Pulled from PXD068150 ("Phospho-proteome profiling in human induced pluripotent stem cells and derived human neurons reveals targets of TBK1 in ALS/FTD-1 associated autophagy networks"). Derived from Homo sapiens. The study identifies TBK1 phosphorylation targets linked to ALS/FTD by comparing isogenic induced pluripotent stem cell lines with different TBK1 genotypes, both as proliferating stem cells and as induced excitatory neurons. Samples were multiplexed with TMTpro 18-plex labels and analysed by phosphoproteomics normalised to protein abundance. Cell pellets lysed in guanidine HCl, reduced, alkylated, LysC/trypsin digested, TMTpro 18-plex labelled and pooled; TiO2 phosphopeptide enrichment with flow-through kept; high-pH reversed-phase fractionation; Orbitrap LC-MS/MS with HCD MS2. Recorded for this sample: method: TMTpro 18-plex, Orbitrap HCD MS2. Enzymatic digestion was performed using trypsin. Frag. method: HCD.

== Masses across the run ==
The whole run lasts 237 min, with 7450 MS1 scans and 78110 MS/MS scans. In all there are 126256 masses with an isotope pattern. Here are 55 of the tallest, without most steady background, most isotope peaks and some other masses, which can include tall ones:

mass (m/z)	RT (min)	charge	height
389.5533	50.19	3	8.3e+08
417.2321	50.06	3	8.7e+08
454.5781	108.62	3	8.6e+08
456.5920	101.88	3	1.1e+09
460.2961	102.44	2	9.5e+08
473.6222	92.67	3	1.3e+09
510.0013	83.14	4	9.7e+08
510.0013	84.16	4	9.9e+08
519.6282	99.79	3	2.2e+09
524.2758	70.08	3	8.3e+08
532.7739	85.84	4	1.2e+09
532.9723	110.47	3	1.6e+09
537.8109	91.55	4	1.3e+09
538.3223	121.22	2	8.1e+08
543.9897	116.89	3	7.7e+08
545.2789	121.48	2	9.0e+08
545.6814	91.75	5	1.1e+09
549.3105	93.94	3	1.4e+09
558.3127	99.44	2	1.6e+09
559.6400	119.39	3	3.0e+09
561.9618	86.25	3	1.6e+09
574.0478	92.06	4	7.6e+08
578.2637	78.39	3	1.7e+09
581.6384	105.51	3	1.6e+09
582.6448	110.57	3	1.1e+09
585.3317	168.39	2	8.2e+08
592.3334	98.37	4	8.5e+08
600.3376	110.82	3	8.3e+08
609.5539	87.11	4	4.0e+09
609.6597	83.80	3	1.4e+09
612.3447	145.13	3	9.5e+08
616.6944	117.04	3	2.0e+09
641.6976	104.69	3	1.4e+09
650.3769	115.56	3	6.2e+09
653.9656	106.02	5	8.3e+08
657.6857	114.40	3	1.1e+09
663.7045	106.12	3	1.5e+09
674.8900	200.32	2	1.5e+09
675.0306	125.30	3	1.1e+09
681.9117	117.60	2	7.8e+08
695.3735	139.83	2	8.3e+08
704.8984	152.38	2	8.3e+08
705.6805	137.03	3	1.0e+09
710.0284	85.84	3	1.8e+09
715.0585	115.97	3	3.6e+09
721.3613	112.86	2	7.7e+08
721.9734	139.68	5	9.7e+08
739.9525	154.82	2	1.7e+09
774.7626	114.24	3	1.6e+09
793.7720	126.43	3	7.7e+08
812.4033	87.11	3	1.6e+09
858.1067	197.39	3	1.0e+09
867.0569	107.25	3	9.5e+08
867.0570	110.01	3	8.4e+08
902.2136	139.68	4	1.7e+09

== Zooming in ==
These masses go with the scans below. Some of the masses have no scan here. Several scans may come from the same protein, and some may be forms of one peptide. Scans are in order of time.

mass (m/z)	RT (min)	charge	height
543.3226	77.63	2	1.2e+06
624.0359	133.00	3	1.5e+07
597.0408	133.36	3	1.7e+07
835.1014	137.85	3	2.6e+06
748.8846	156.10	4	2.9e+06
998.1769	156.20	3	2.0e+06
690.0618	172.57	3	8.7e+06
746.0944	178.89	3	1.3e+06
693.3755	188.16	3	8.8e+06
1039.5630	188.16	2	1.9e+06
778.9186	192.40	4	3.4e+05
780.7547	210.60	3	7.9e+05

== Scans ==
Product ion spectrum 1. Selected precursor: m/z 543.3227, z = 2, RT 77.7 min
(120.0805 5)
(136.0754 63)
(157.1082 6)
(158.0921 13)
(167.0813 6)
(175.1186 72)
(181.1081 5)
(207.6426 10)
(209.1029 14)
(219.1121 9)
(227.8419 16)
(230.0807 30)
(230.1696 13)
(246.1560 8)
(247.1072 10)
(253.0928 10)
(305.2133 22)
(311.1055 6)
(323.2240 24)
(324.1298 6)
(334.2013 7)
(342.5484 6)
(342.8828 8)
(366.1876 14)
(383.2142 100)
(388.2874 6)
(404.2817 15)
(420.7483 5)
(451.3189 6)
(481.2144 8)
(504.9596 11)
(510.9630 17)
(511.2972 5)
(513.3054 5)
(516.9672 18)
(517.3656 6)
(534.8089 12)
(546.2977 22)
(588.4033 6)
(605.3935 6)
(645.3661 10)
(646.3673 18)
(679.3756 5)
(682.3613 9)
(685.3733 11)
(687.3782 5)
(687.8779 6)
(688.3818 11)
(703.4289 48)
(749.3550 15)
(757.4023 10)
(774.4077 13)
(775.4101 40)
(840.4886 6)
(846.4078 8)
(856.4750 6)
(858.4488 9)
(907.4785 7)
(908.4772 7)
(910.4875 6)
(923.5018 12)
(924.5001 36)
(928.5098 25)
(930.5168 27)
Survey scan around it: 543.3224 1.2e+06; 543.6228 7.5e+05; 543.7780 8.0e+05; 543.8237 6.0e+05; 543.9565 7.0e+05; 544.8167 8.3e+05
Matched peaks: 175.12 = y1 +R, 246.16 = y2 +A, 383.21 = y3 +H, 682.36 = y6 +LAD, 404.28 = b1 +[+304.2071]-V, 517.37 = b2 +L, 588.40 = b3 +A, 703.43 = b4 +D, 840.49 = b5 +H, 420.75 = b5++, 157.11 = y1-H2O, 158.09 = y1-NH3, 366.19 = y3-NH3, 481.21 = y4-NH3, 534.81 = precursor-NH3++, 324.13 = internal-ADH, 305.21 = whole tag
Match: [+304.2071]-VLADHAR
Probability correct: 99%
From: Alanine--tRNA ligase, cytoplasmic (AARS1, P49588)

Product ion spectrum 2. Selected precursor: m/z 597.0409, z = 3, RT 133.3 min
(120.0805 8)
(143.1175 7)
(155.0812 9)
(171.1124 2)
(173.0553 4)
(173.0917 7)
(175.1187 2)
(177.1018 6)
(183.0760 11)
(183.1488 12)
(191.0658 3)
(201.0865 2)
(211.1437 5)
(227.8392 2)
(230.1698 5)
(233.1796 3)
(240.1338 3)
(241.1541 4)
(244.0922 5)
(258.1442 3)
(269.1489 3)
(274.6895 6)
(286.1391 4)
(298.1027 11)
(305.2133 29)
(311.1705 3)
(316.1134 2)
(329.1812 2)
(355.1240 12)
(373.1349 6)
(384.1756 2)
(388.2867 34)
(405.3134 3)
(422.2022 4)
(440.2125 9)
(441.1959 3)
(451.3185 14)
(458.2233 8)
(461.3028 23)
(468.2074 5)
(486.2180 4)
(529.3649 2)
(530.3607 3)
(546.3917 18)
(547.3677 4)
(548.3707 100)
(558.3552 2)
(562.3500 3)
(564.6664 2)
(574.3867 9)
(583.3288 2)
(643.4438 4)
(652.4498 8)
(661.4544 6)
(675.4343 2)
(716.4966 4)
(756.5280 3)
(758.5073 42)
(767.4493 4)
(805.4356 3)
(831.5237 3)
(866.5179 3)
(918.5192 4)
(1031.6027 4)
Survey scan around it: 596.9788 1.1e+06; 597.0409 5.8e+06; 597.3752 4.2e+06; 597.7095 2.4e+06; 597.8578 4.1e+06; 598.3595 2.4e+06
Matched peaks: 451.32 = y1 +K[+304.2071], 548.37 = y2 +P, 274.69 = y2++, 661.45 = y3 +L, 758.51 = y4 +P, 652.45 = y6++ +LK[+304.2071], 201.09 = b2 +EA, 316.11 = b3 +D, 373.13 = b4 +G, 486.22 = b5 +I, 1031.60 = b7 +LK[+304.2071], 530.36 = y2-H2O, 643.44 = y3-H2O, 183.08 = b2-H2O, 298.10 = b3-H2O, 355.12 = b4-H2O, 468.21 = b5-H2O, 173.09 = a2, 458.22 = a5, 143.12 = internal-GI-CO, 171.11 = internal-GI, 173.06 = internal-DG, 183.15 = internal-PL-CO, 211.14 = internal-PL, 244.09 = internal-ADG, 286.14 = internal-DGI, 546.39 = internal-LK[+304.2071], 716.50 = internal-GILK[+304.2071], 756.53 = internal-ILK[+304.2071]P, 305.21 = whole tag
Match: EADGILK[+304.2071]PLPK[+304.2071]
Probability correct: 99%
From: Alanine--tRNA ligase, cytoplasmic (AARS1, P49588)

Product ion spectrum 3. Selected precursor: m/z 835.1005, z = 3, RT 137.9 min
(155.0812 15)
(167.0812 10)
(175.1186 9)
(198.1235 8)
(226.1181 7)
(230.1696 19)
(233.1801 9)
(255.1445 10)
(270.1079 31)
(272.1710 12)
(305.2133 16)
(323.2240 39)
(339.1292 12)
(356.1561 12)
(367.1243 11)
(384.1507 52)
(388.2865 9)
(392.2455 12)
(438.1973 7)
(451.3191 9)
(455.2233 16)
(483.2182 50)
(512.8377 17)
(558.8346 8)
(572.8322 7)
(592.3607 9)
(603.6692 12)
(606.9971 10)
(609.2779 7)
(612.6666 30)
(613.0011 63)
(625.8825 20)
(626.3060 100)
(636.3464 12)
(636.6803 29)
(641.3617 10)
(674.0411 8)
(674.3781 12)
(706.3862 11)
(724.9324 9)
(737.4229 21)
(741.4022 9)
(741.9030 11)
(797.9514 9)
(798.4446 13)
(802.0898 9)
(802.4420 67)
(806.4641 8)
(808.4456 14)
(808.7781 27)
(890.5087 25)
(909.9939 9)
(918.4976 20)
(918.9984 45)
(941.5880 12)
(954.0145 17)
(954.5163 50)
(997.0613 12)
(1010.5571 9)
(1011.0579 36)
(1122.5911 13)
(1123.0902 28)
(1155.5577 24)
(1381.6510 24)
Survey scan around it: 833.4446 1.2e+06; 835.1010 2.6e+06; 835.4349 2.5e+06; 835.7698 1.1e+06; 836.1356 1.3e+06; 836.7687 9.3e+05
Matched peaks: 175.12 = y1 +R, 272.17 = y2 +P, 626.31 = y5 +PPC[+57.0215], 392.25 = b1 +[+304.2071]-S, 592.36 = b3 +LS, 512.84 = b4++ +K[+304.2071], 625.88 = b6++ +PE, 724.93 = b8++ +PT, 806.46 = b9++ +Y, 255.14 = y2-NH3, 609.28 = y5-NH3, 1155.56 = y10-H3PO4, 1381.65 = y12-H3PO4, 797.95 = b9-NH3++, 890.51 = b11-H3PO4++, 802.44 = precursor-H3PO4+++, 305.21 = whole tag
Match: [+304.2071]-SLSK[+304.2071]PEPTYVS[+79.9663]PPC[+57.0215]PR
Probability correct: 99%
From: Treslin (TICRR, Q7Z2Z1)

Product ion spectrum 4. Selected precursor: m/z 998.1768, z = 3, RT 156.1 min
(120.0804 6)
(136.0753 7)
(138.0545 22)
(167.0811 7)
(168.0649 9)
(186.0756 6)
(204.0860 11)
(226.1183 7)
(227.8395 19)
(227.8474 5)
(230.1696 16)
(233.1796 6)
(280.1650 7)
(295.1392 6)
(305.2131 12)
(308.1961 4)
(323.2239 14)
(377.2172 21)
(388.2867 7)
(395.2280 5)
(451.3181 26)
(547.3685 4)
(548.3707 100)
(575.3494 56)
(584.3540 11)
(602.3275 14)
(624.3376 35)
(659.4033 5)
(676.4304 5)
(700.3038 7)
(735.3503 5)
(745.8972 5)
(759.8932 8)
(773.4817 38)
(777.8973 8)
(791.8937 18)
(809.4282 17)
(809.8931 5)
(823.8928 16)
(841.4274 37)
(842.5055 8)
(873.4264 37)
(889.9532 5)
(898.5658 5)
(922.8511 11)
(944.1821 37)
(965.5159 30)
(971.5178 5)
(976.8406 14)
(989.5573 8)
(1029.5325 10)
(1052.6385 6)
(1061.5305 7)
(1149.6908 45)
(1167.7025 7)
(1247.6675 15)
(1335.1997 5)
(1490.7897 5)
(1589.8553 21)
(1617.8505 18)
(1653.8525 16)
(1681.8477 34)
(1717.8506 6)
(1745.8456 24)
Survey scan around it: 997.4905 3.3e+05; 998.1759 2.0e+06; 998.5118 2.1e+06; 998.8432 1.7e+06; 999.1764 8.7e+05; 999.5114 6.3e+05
Matched peaks: 451.32 = y1 +K[+304.2071], 548.37 = y2 +P, 676.43 = y3 +Q, 773.48 = y4 +P, 1247.67 = y8, 624.34 = y8++, 823.89 = b11++, 1745.85 = b12 +V, 873.43 = b12++, 659.40 = y3-NH3, 842.51 = y5-H3PO4, 1052.64 = y7-H3PO4, 1149.69 = y8-H3PO4, 575.35 = y8-H3PO4++, 1681.85 = b12-CH4SO, 1061.53 = b16-H3PO4++, 1717.85 = a12, 965.52 = precursor-H3PO4+++, 976.84 = precursor-CH4SO+++, 226.12 = internal-PQ, 308.20 = internal-PPL, 700.30 = internal-PPLS[+79.9663]PQ, 136.08 = imm. Y, 305.21 = whole tag
Match: [+304.2071]-M[+15.9949]ESM[+15.9949]NRPYTSLVPPLS[+79.9663]PQPK[+304.2071]
Probability correct: 90%
From: Ras-associated and pleckstrin homology domains-containing protein 1 (RAPH1, Q70E73)

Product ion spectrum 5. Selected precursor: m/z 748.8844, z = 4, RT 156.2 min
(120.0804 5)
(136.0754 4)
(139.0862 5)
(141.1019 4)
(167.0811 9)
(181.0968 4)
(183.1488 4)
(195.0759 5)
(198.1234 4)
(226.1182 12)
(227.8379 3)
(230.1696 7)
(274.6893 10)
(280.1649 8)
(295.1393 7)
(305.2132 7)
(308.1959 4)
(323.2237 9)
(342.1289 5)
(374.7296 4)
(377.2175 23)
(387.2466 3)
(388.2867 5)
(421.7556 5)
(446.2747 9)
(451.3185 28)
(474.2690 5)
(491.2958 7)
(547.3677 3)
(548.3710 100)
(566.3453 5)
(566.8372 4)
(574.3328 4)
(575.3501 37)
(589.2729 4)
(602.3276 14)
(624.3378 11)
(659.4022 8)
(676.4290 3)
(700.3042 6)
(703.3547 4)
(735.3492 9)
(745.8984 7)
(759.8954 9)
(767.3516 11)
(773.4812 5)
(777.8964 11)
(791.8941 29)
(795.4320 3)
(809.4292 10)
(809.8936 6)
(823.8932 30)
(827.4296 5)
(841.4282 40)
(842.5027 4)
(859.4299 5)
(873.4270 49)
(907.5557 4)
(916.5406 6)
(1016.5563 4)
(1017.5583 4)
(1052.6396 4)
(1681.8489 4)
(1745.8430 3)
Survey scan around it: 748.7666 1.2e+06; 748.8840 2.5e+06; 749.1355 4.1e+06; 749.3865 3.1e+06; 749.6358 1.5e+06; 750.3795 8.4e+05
The same neutral mass as scan 4, in a different charge state and at about the same time. Shared peaks include that scan's b11++, b12, b12++, y1, y2, y3, y4 and y8++.
Matched peaks: 451.32 = y1 +K[+304.2071], 548.37 = y2 +P, 274.69 = y2++, 676.43 = y3 +Q, 773.48 = y4 +P, 387.25 = y4++, 624.34 = y8++, 767.35 = b10++, 823.89 = b11++ +L, 1745.84 = b12 +V, 873.43 = b12++, 659.40 = y3-NH3, 842.50 = y5-H3PO4, 421.76 = y5-H3PO4++, 1052.64 = y7-H3PO4, 575.35 = y8-H3PO4++, 1681.85 = b12-CH4SO, 198.12 = internal-PQ-CO, 226.12 = internal-PQ, 308.20 = internal-PPL, 700.30 = internal-PPLS[+79.9663]PQ, 136.08 = imm. Y, 305.21 = whole tag
Match: [+304.2071]-M[+15.9949]ESM[+15.9949]NRPYTSLVPPLS[+79.9663]PQPK[+304.2071]
Probability correct: 90%
From: Ras-associated and pleckstrin homology domains-containing protein 1 (RAPH1, Q70E73)

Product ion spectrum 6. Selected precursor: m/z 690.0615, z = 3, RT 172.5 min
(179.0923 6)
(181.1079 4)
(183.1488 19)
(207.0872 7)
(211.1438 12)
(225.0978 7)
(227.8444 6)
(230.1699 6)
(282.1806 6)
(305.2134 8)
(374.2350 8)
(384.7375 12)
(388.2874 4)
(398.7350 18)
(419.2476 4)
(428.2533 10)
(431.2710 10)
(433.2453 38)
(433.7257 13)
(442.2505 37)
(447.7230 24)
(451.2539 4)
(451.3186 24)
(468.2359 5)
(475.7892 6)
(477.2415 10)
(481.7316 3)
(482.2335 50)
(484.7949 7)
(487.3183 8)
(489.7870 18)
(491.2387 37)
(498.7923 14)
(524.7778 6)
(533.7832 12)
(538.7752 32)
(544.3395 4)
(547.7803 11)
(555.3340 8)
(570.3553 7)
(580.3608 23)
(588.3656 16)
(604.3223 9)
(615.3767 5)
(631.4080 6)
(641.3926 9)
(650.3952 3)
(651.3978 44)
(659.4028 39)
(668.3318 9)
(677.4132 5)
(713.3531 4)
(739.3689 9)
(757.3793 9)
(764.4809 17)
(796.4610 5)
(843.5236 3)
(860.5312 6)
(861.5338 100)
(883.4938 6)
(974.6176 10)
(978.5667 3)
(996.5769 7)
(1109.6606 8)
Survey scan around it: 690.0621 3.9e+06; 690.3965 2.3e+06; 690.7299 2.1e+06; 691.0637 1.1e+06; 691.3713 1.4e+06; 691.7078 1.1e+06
Matched peaks: 451.32 = y1 +K[+304.2071], 580.36 = y2 +E, 651.40 = y3 +A, 764.48 = y4 +L, 861.53 = y5 +P, 431.27 = y5++, 974.62 = y6 +L, 757.38 = b4, 447.72 = b5++ +H, 491.24 = b6++ +S, 547.78 = b7++ +L, 604.32 = b8++ +L, 374.24 = y4-NH3++, 843.52 = y5-H2O, 487.32 = b2-H3PO4, 588.37 = b3-H3PO4, 668.33 = b3-H2O, 659.40 = b4-H3PO4, 739.37 = b4-H2O, 796.46 = b5-H3PO4, 398.74 = b5-H3PO4++, 883.49 = b6-H3PO4, 442.25 = b6-H3PO4++, 482.23 = b6-H2O++, 996.58 = b7-H3PO4, 498.79 = b7-H3PO4++, 538.78 = b7-H2O++, 1109.66 = b8-H3PO4, 555.33 = b8-H3PO4++, 183.15 = internal-LP-CO, 207.09 = internal-HS-H2O, 211.14 = internal-LP, 225.10 = internal-HS, 282.18 = internal-PLA, 305.21 = whole tag
Match: [+304.2071]-S[+79.9663]LTAHSLLPLAEK[+304.2071]
Probability correct: 99%
From: Ras GTPase-activating-like protein IQGAP3 (IQGAP3, Q86VI3)

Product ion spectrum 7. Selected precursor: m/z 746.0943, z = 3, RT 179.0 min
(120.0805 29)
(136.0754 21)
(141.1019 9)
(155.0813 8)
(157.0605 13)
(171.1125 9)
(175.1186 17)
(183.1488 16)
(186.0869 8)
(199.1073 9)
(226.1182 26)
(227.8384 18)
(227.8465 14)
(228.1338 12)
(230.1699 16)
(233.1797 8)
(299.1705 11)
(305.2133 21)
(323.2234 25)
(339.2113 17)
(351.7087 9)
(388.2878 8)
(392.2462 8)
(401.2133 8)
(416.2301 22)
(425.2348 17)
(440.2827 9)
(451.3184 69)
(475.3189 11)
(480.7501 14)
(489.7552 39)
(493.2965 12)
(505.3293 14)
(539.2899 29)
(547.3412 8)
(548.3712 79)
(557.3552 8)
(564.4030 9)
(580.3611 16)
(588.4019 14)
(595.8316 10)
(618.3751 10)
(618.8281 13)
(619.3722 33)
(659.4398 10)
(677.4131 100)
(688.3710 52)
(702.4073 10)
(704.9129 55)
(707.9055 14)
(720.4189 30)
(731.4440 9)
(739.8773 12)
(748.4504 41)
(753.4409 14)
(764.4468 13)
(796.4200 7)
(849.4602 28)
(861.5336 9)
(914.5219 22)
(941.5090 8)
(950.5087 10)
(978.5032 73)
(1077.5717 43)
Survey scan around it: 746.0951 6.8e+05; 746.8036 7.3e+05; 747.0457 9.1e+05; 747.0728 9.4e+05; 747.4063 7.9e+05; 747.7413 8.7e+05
Matched peaks: 451.32 = y1 +K[+304.2071], 580.36 = y2 +E, 677.41 = y3 +P, 339.21 = y3++, 748.45 = y4 +A, 861.53 = y5 +I, 392.25 = b1 +[+304.2071]-S, 505.33 = b2 +I, 619.37 = b3 +N, 720.42 = b4 +T, 849.46 = b5 +E, 978.50 = b6 +E, 1077.57 = b7 +V, 702.41 = b4-H2O, 950.51 = a6, 299.17 = internal-INA, 305.21 = whole tag
Match: [+304.2071]-SINTEEVINAIAPEK[+304.2071]
Probability correct: 99%
From: C-1-tetrahydrofolate synthase, cytoplasmic (MTHFD1, P11586)

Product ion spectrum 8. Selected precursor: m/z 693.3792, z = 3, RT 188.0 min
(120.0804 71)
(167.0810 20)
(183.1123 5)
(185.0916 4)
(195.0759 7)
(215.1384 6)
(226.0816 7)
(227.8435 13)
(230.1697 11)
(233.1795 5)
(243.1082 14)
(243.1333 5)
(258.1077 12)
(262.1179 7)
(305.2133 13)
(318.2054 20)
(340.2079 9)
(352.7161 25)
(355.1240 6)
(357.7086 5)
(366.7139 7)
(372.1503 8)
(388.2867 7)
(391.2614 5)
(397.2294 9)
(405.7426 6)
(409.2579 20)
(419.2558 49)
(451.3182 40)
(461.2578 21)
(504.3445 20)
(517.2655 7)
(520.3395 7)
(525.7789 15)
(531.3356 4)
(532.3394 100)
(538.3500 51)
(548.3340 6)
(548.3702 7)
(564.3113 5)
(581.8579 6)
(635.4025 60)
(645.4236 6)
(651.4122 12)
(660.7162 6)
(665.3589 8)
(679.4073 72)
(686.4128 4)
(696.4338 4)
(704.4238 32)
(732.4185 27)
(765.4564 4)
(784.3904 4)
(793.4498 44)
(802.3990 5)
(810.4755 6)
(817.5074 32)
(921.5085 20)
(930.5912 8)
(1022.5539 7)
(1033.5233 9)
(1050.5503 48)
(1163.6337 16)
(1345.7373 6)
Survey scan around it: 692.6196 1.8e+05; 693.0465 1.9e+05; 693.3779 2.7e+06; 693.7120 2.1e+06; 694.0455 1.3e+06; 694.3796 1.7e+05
Matched peaks: 451.32 = y1 +K[+304.2071], 538.35 = y2 +S, 635.40 = y3 +P, 318.21 = y3++, 802.40 = y4 +S[+79.9663], 419.26 = b1 +[+304.2071]-N, 532.34 = b2 +L, 679.41 = b3 +F, 793.45 = b4 +N, 921.51 = b5 +Q, 1050.55 = b6 +E, 1163.63 = b7 +L, 520.34 = y2-H2O, 704.42 = y4-H3PO4, 784.39 = y4-H2O, 352.72 = y4-H3PO4++, 817.51 = y5-H3PO4, 409.26 = y5-H3PO4++, 930.59 = y6-H3PO4, 1033.52 = b6-NH3, 1345.74 = b9-H3PO4, 391.26 = a1, 504.34 = a2, 651.41 = a3, 765.46 = a4, 1022.55 = a6, 660.72 = precursor-H3PO4+++, 167.08 = internal-PS-H2O, 185.09 = internal-PS, 215.14 = internal-EL-CO, 243.11 = internal-NQ, 243.13 = internal-EL, 258.11 = internal-QE, 262.12 = internal-FN, 372.15 = internal-NQE, 120.08 = imm. F, 305.21 = whole tag
Match: [+304.2071]-NLFNQELLS[+79.9663]PSK[+304.2071]
Probability correct: 99%
From: Treslin (TICRR, Q7Z2Z1)

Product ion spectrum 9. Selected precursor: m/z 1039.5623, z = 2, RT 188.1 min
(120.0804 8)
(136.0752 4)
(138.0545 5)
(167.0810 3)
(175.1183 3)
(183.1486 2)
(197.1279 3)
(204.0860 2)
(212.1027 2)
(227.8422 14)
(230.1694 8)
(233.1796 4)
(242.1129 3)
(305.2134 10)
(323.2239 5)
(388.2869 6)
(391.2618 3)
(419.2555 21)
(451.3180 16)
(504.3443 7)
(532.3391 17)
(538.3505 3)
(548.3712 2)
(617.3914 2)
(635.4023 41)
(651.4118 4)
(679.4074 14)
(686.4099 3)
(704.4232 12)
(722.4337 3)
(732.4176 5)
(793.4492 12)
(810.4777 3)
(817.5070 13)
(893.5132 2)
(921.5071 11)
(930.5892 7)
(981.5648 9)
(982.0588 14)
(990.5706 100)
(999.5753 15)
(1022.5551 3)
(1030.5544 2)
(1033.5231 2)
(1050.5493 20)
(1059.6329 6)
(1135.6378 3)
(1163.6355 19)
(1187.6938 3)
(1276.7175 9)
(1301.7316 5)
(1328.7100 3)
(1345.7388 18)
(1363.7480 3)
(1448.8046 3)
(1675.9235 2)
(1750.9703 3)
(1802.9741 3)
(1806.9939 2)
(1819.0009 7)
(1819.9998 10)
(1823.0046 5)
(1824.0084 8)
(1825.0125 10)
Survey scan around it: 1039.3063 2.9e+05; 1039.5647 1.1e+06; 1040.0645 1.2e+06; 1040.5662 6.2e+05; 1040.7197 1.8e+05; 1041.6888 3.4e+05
The same neutral mass as scan 8, at another charge and at about the same time. Shared peaks include scan 8's b3, b4, b5, b6, b7, y1, y2 and y3.
Matched peaks: 451.32 = y1 +K[+304.2071], 538.35 = y2 +S, 635.40 = y3 +P, 419.26 = b1 +[+304.2071]-N, 532.34 = b2 +L, 679.41 = b3 +F, 793.45 = b4 +N, 921.51 = b5 +Q, 1050.55 = b6 +E, 1163.64 = b7 +L, 1276.72 = b8 +L, 617.39 = y3-H2O, 704.42 = y4-H3PO4, 817.51 = y5-H3PO4, 930.59 = y6-H3PO4, 1059.63 = y7-H3PO4, 1187.69 = y8-H3PO4, 1301.73 = y9-H3PO4, 1448.80 = y10-H3PO4, 1033.52 = b6-NH3, 1345.74 = b9-H3PO4, 391.26 = a1, 504.34 = a2, 651.41 = a3, 893.51 = a5, 1022.56 = a6, 1135.64 = a7, 990.57 = precursor-H3PO4++, 1030.55 = precursor-H2O++, 120.08 = imm. F, 305.21 = whole tag
Match: [+304.2071]-NLFNQELLS[+79.9663]PSK[+304.2071]
Probability correct: 99%
From: Treslin (TICRR, Q7Z2Z1)

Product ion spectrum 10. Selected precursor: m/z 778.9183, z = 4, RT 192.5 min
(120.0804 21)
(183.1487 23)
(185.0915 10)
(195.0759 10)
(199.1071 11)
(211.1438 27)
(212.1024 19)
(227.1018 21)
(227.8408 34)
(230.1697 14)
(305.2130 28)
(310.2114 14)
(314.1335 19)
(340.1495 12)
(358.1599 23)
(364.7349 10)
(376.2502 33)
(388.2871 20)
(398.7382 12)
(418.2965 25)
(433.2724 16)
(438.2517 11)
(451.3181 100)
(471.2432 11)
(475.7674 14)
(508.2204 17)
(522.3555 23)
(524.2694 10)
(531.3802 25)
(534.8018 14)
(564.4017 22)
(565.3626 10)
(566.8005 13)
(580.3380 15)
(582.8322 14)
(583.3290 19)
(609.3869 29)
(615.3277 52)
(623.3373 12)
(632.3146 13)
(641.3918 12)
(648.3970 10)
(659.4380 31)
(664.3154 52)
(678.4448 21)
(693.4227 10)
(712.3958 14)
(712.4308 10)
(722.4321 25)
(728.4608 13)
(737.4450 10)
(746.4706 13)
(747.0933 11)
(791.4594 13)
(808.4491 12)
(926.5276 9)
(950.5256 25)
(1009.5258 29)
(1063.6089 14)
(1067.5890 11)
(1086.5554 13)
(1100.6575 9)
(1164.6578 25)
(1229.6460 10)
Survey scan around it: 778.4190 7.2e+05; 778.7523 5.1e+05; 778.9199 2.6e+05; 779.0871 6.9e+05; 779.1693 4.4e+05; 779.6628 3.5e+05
Matched peaks: 451.32 = y1 +K[+304.2071], 522.36 = y2 +A, 609.39 = y3 +S, 737.45 = y5 +GA, 433.27 = b1 +[+304.2071]-Q, 580.34 = b2 +F, 693.42 = b3 +I, 808.45 = b4 +D, 1009.53 = b6 +SN, 310.21 = internal-PLV, 120.08 = imm. F, 305.21 = whole tag
Match: [+304.2071]-QFIDSNPNQPLVILEM[+15.9949]ESGASAK[+304.2071]
Probability correct: 90%
From: Alanine--tRNA ligase, cytoplasmic (AARS1, P49588)

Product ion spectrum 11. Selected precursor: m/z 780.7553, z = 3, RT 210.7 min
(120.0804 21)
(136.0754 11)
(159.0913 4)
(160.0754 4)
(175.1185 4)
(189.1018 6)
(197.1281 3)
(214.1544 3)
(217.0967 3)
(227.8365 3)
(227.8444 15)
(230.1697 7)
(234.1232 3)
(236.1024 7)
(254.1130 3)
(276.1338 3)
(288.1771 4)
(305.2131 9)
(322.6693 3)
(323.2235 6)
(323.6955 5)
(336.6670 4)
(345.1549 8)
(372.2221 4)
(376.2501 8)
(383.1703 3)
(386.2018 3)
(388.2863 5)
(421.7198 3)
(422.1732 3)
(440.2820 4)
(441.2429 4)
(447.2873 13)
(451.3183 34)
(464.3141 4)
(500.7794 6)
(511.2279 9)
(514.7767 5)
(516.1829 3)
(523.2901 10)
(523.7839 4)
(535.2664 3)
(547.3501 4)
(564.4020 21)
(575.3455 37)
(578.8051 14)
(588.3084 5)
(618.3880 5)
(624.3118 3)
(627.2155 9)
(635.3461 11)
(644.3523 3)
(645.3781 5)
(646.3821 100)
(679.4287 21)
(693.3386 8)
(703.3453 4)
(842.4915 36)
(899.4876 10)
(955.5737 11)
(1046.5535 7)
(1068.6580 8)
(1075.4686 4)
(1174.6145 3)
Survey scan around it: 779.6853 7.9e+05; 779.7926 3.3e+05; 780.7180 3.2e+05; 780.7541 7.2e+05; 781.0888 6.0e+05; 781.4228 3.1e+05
Matched peaks: 451.32 = y1 +K[+304.2071], 564.40 = y2 +L, 679.43 = y3 +D, 842.49 = y4 +Y, 955.57 = y5 +L, 1068.66 = y6 +L, 376.25 = b1 +[+304.2071]-A, 447.29 = b2 +A, 575.35 = b3 +Q, 646.38 = b4 +A, 899.49 = b7-H3PO4, 1046.55 = b8-H3PO4, 1174.61 = b9-H3PO4, 547.35 = a3, 618.39 = a4, 276.13 = internal-FQ, 627.22 = internal-PSS[+79.9663]FQ, 120.08 = imm. F, 136.08 = imm. Y, 305.21 = whole tag
Match: [+304.2071]-AAQAPSS[+79.9663]FQLLYDLK[+304.2071]
Probability correct: 55%
Next best: [+304.2071]-AAQAPS[+79.9663]SFQLLYDLK[+304.2071], 45%
Localization is not certain.
From: C-1-tetrahydrofolate synthase, cytoplasmic (MTHFD1, P11586)

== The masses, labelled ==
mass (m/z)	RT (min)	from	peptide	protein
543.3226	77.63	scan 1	[+304.2071]-VLADHAR	AARS1
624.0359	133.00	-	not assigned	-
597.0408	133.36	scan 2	EADGILK[+304.2071]PLPK[+304.2071]	AARS1
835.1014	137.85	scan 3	[+304.2071]-SLSK[+304.2071]PEPTYVS[+79.9663]PPC[+57.0215]PR	TICRR
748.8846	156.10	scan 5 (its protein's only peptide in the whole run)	[+304.2071]-M[+15.9949]ESM[+15.9949]NRPYTSLVPPLS[+79.9663]PQPK[+304.2071]	RAPH1 (rests on one peptide)
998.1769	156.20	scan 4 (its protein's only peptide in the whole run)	[+304.2071]-M[+15.9949]ESM[+15.9949]NRPYTSLVPPLS[+79.9663]PQPK[+304.2071]	RAPH1 (rests on one peptide)
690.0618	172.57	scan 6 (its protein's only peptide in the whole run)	[+304.2071]-S[+79.9663]LTAHSLLPLAEK[+304.2071]	IQGAP3 (rests on one peptide)
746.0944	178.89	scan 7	[+304.2071]-SINTEEVINAIAPEK[+304.2071]	MTHFD1
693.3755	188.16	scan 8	[+304.2071]-NLFNQELLS[+79.9663]PSK[+304.2071]	TICRR
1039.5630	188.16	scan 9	[+304.2071]-NLFNQELLS[+79.9663]PSK[+304.2071]	TICRR
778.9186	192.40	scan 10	[+304.2071]-QFIDSNPNQPLVILEM[+15.9949]ESGASAK[+304.2071]	AARS1
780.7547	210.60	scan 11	[+304.2071]-AAQAPSS[+79.9663]FQLLYDLK[+304.2071] (site uncertain)	MTHFD1

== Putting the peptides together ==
- Scans 1, 2 and 10: 3 peptides of Alanine--tRNA ligase, cytoplasmic (AARS1, P49588). These scans cover residues 225-235, 297-303 and 847-869 of its 968 residues.
- Scans 3, 8 and 9: 2 peptides of Treslin (TICRR, Q7Z2Z1). These scans cover residues 915-926 and 1613-1628 of its 1910 residues.
- Scans 7 and 11: 2 peptides of C-1-tetrahydrofolate synthase, cytoplasmic (MTHFD1, P11586). These scans cover residues 108-122 and 805-819 of its 935 residues.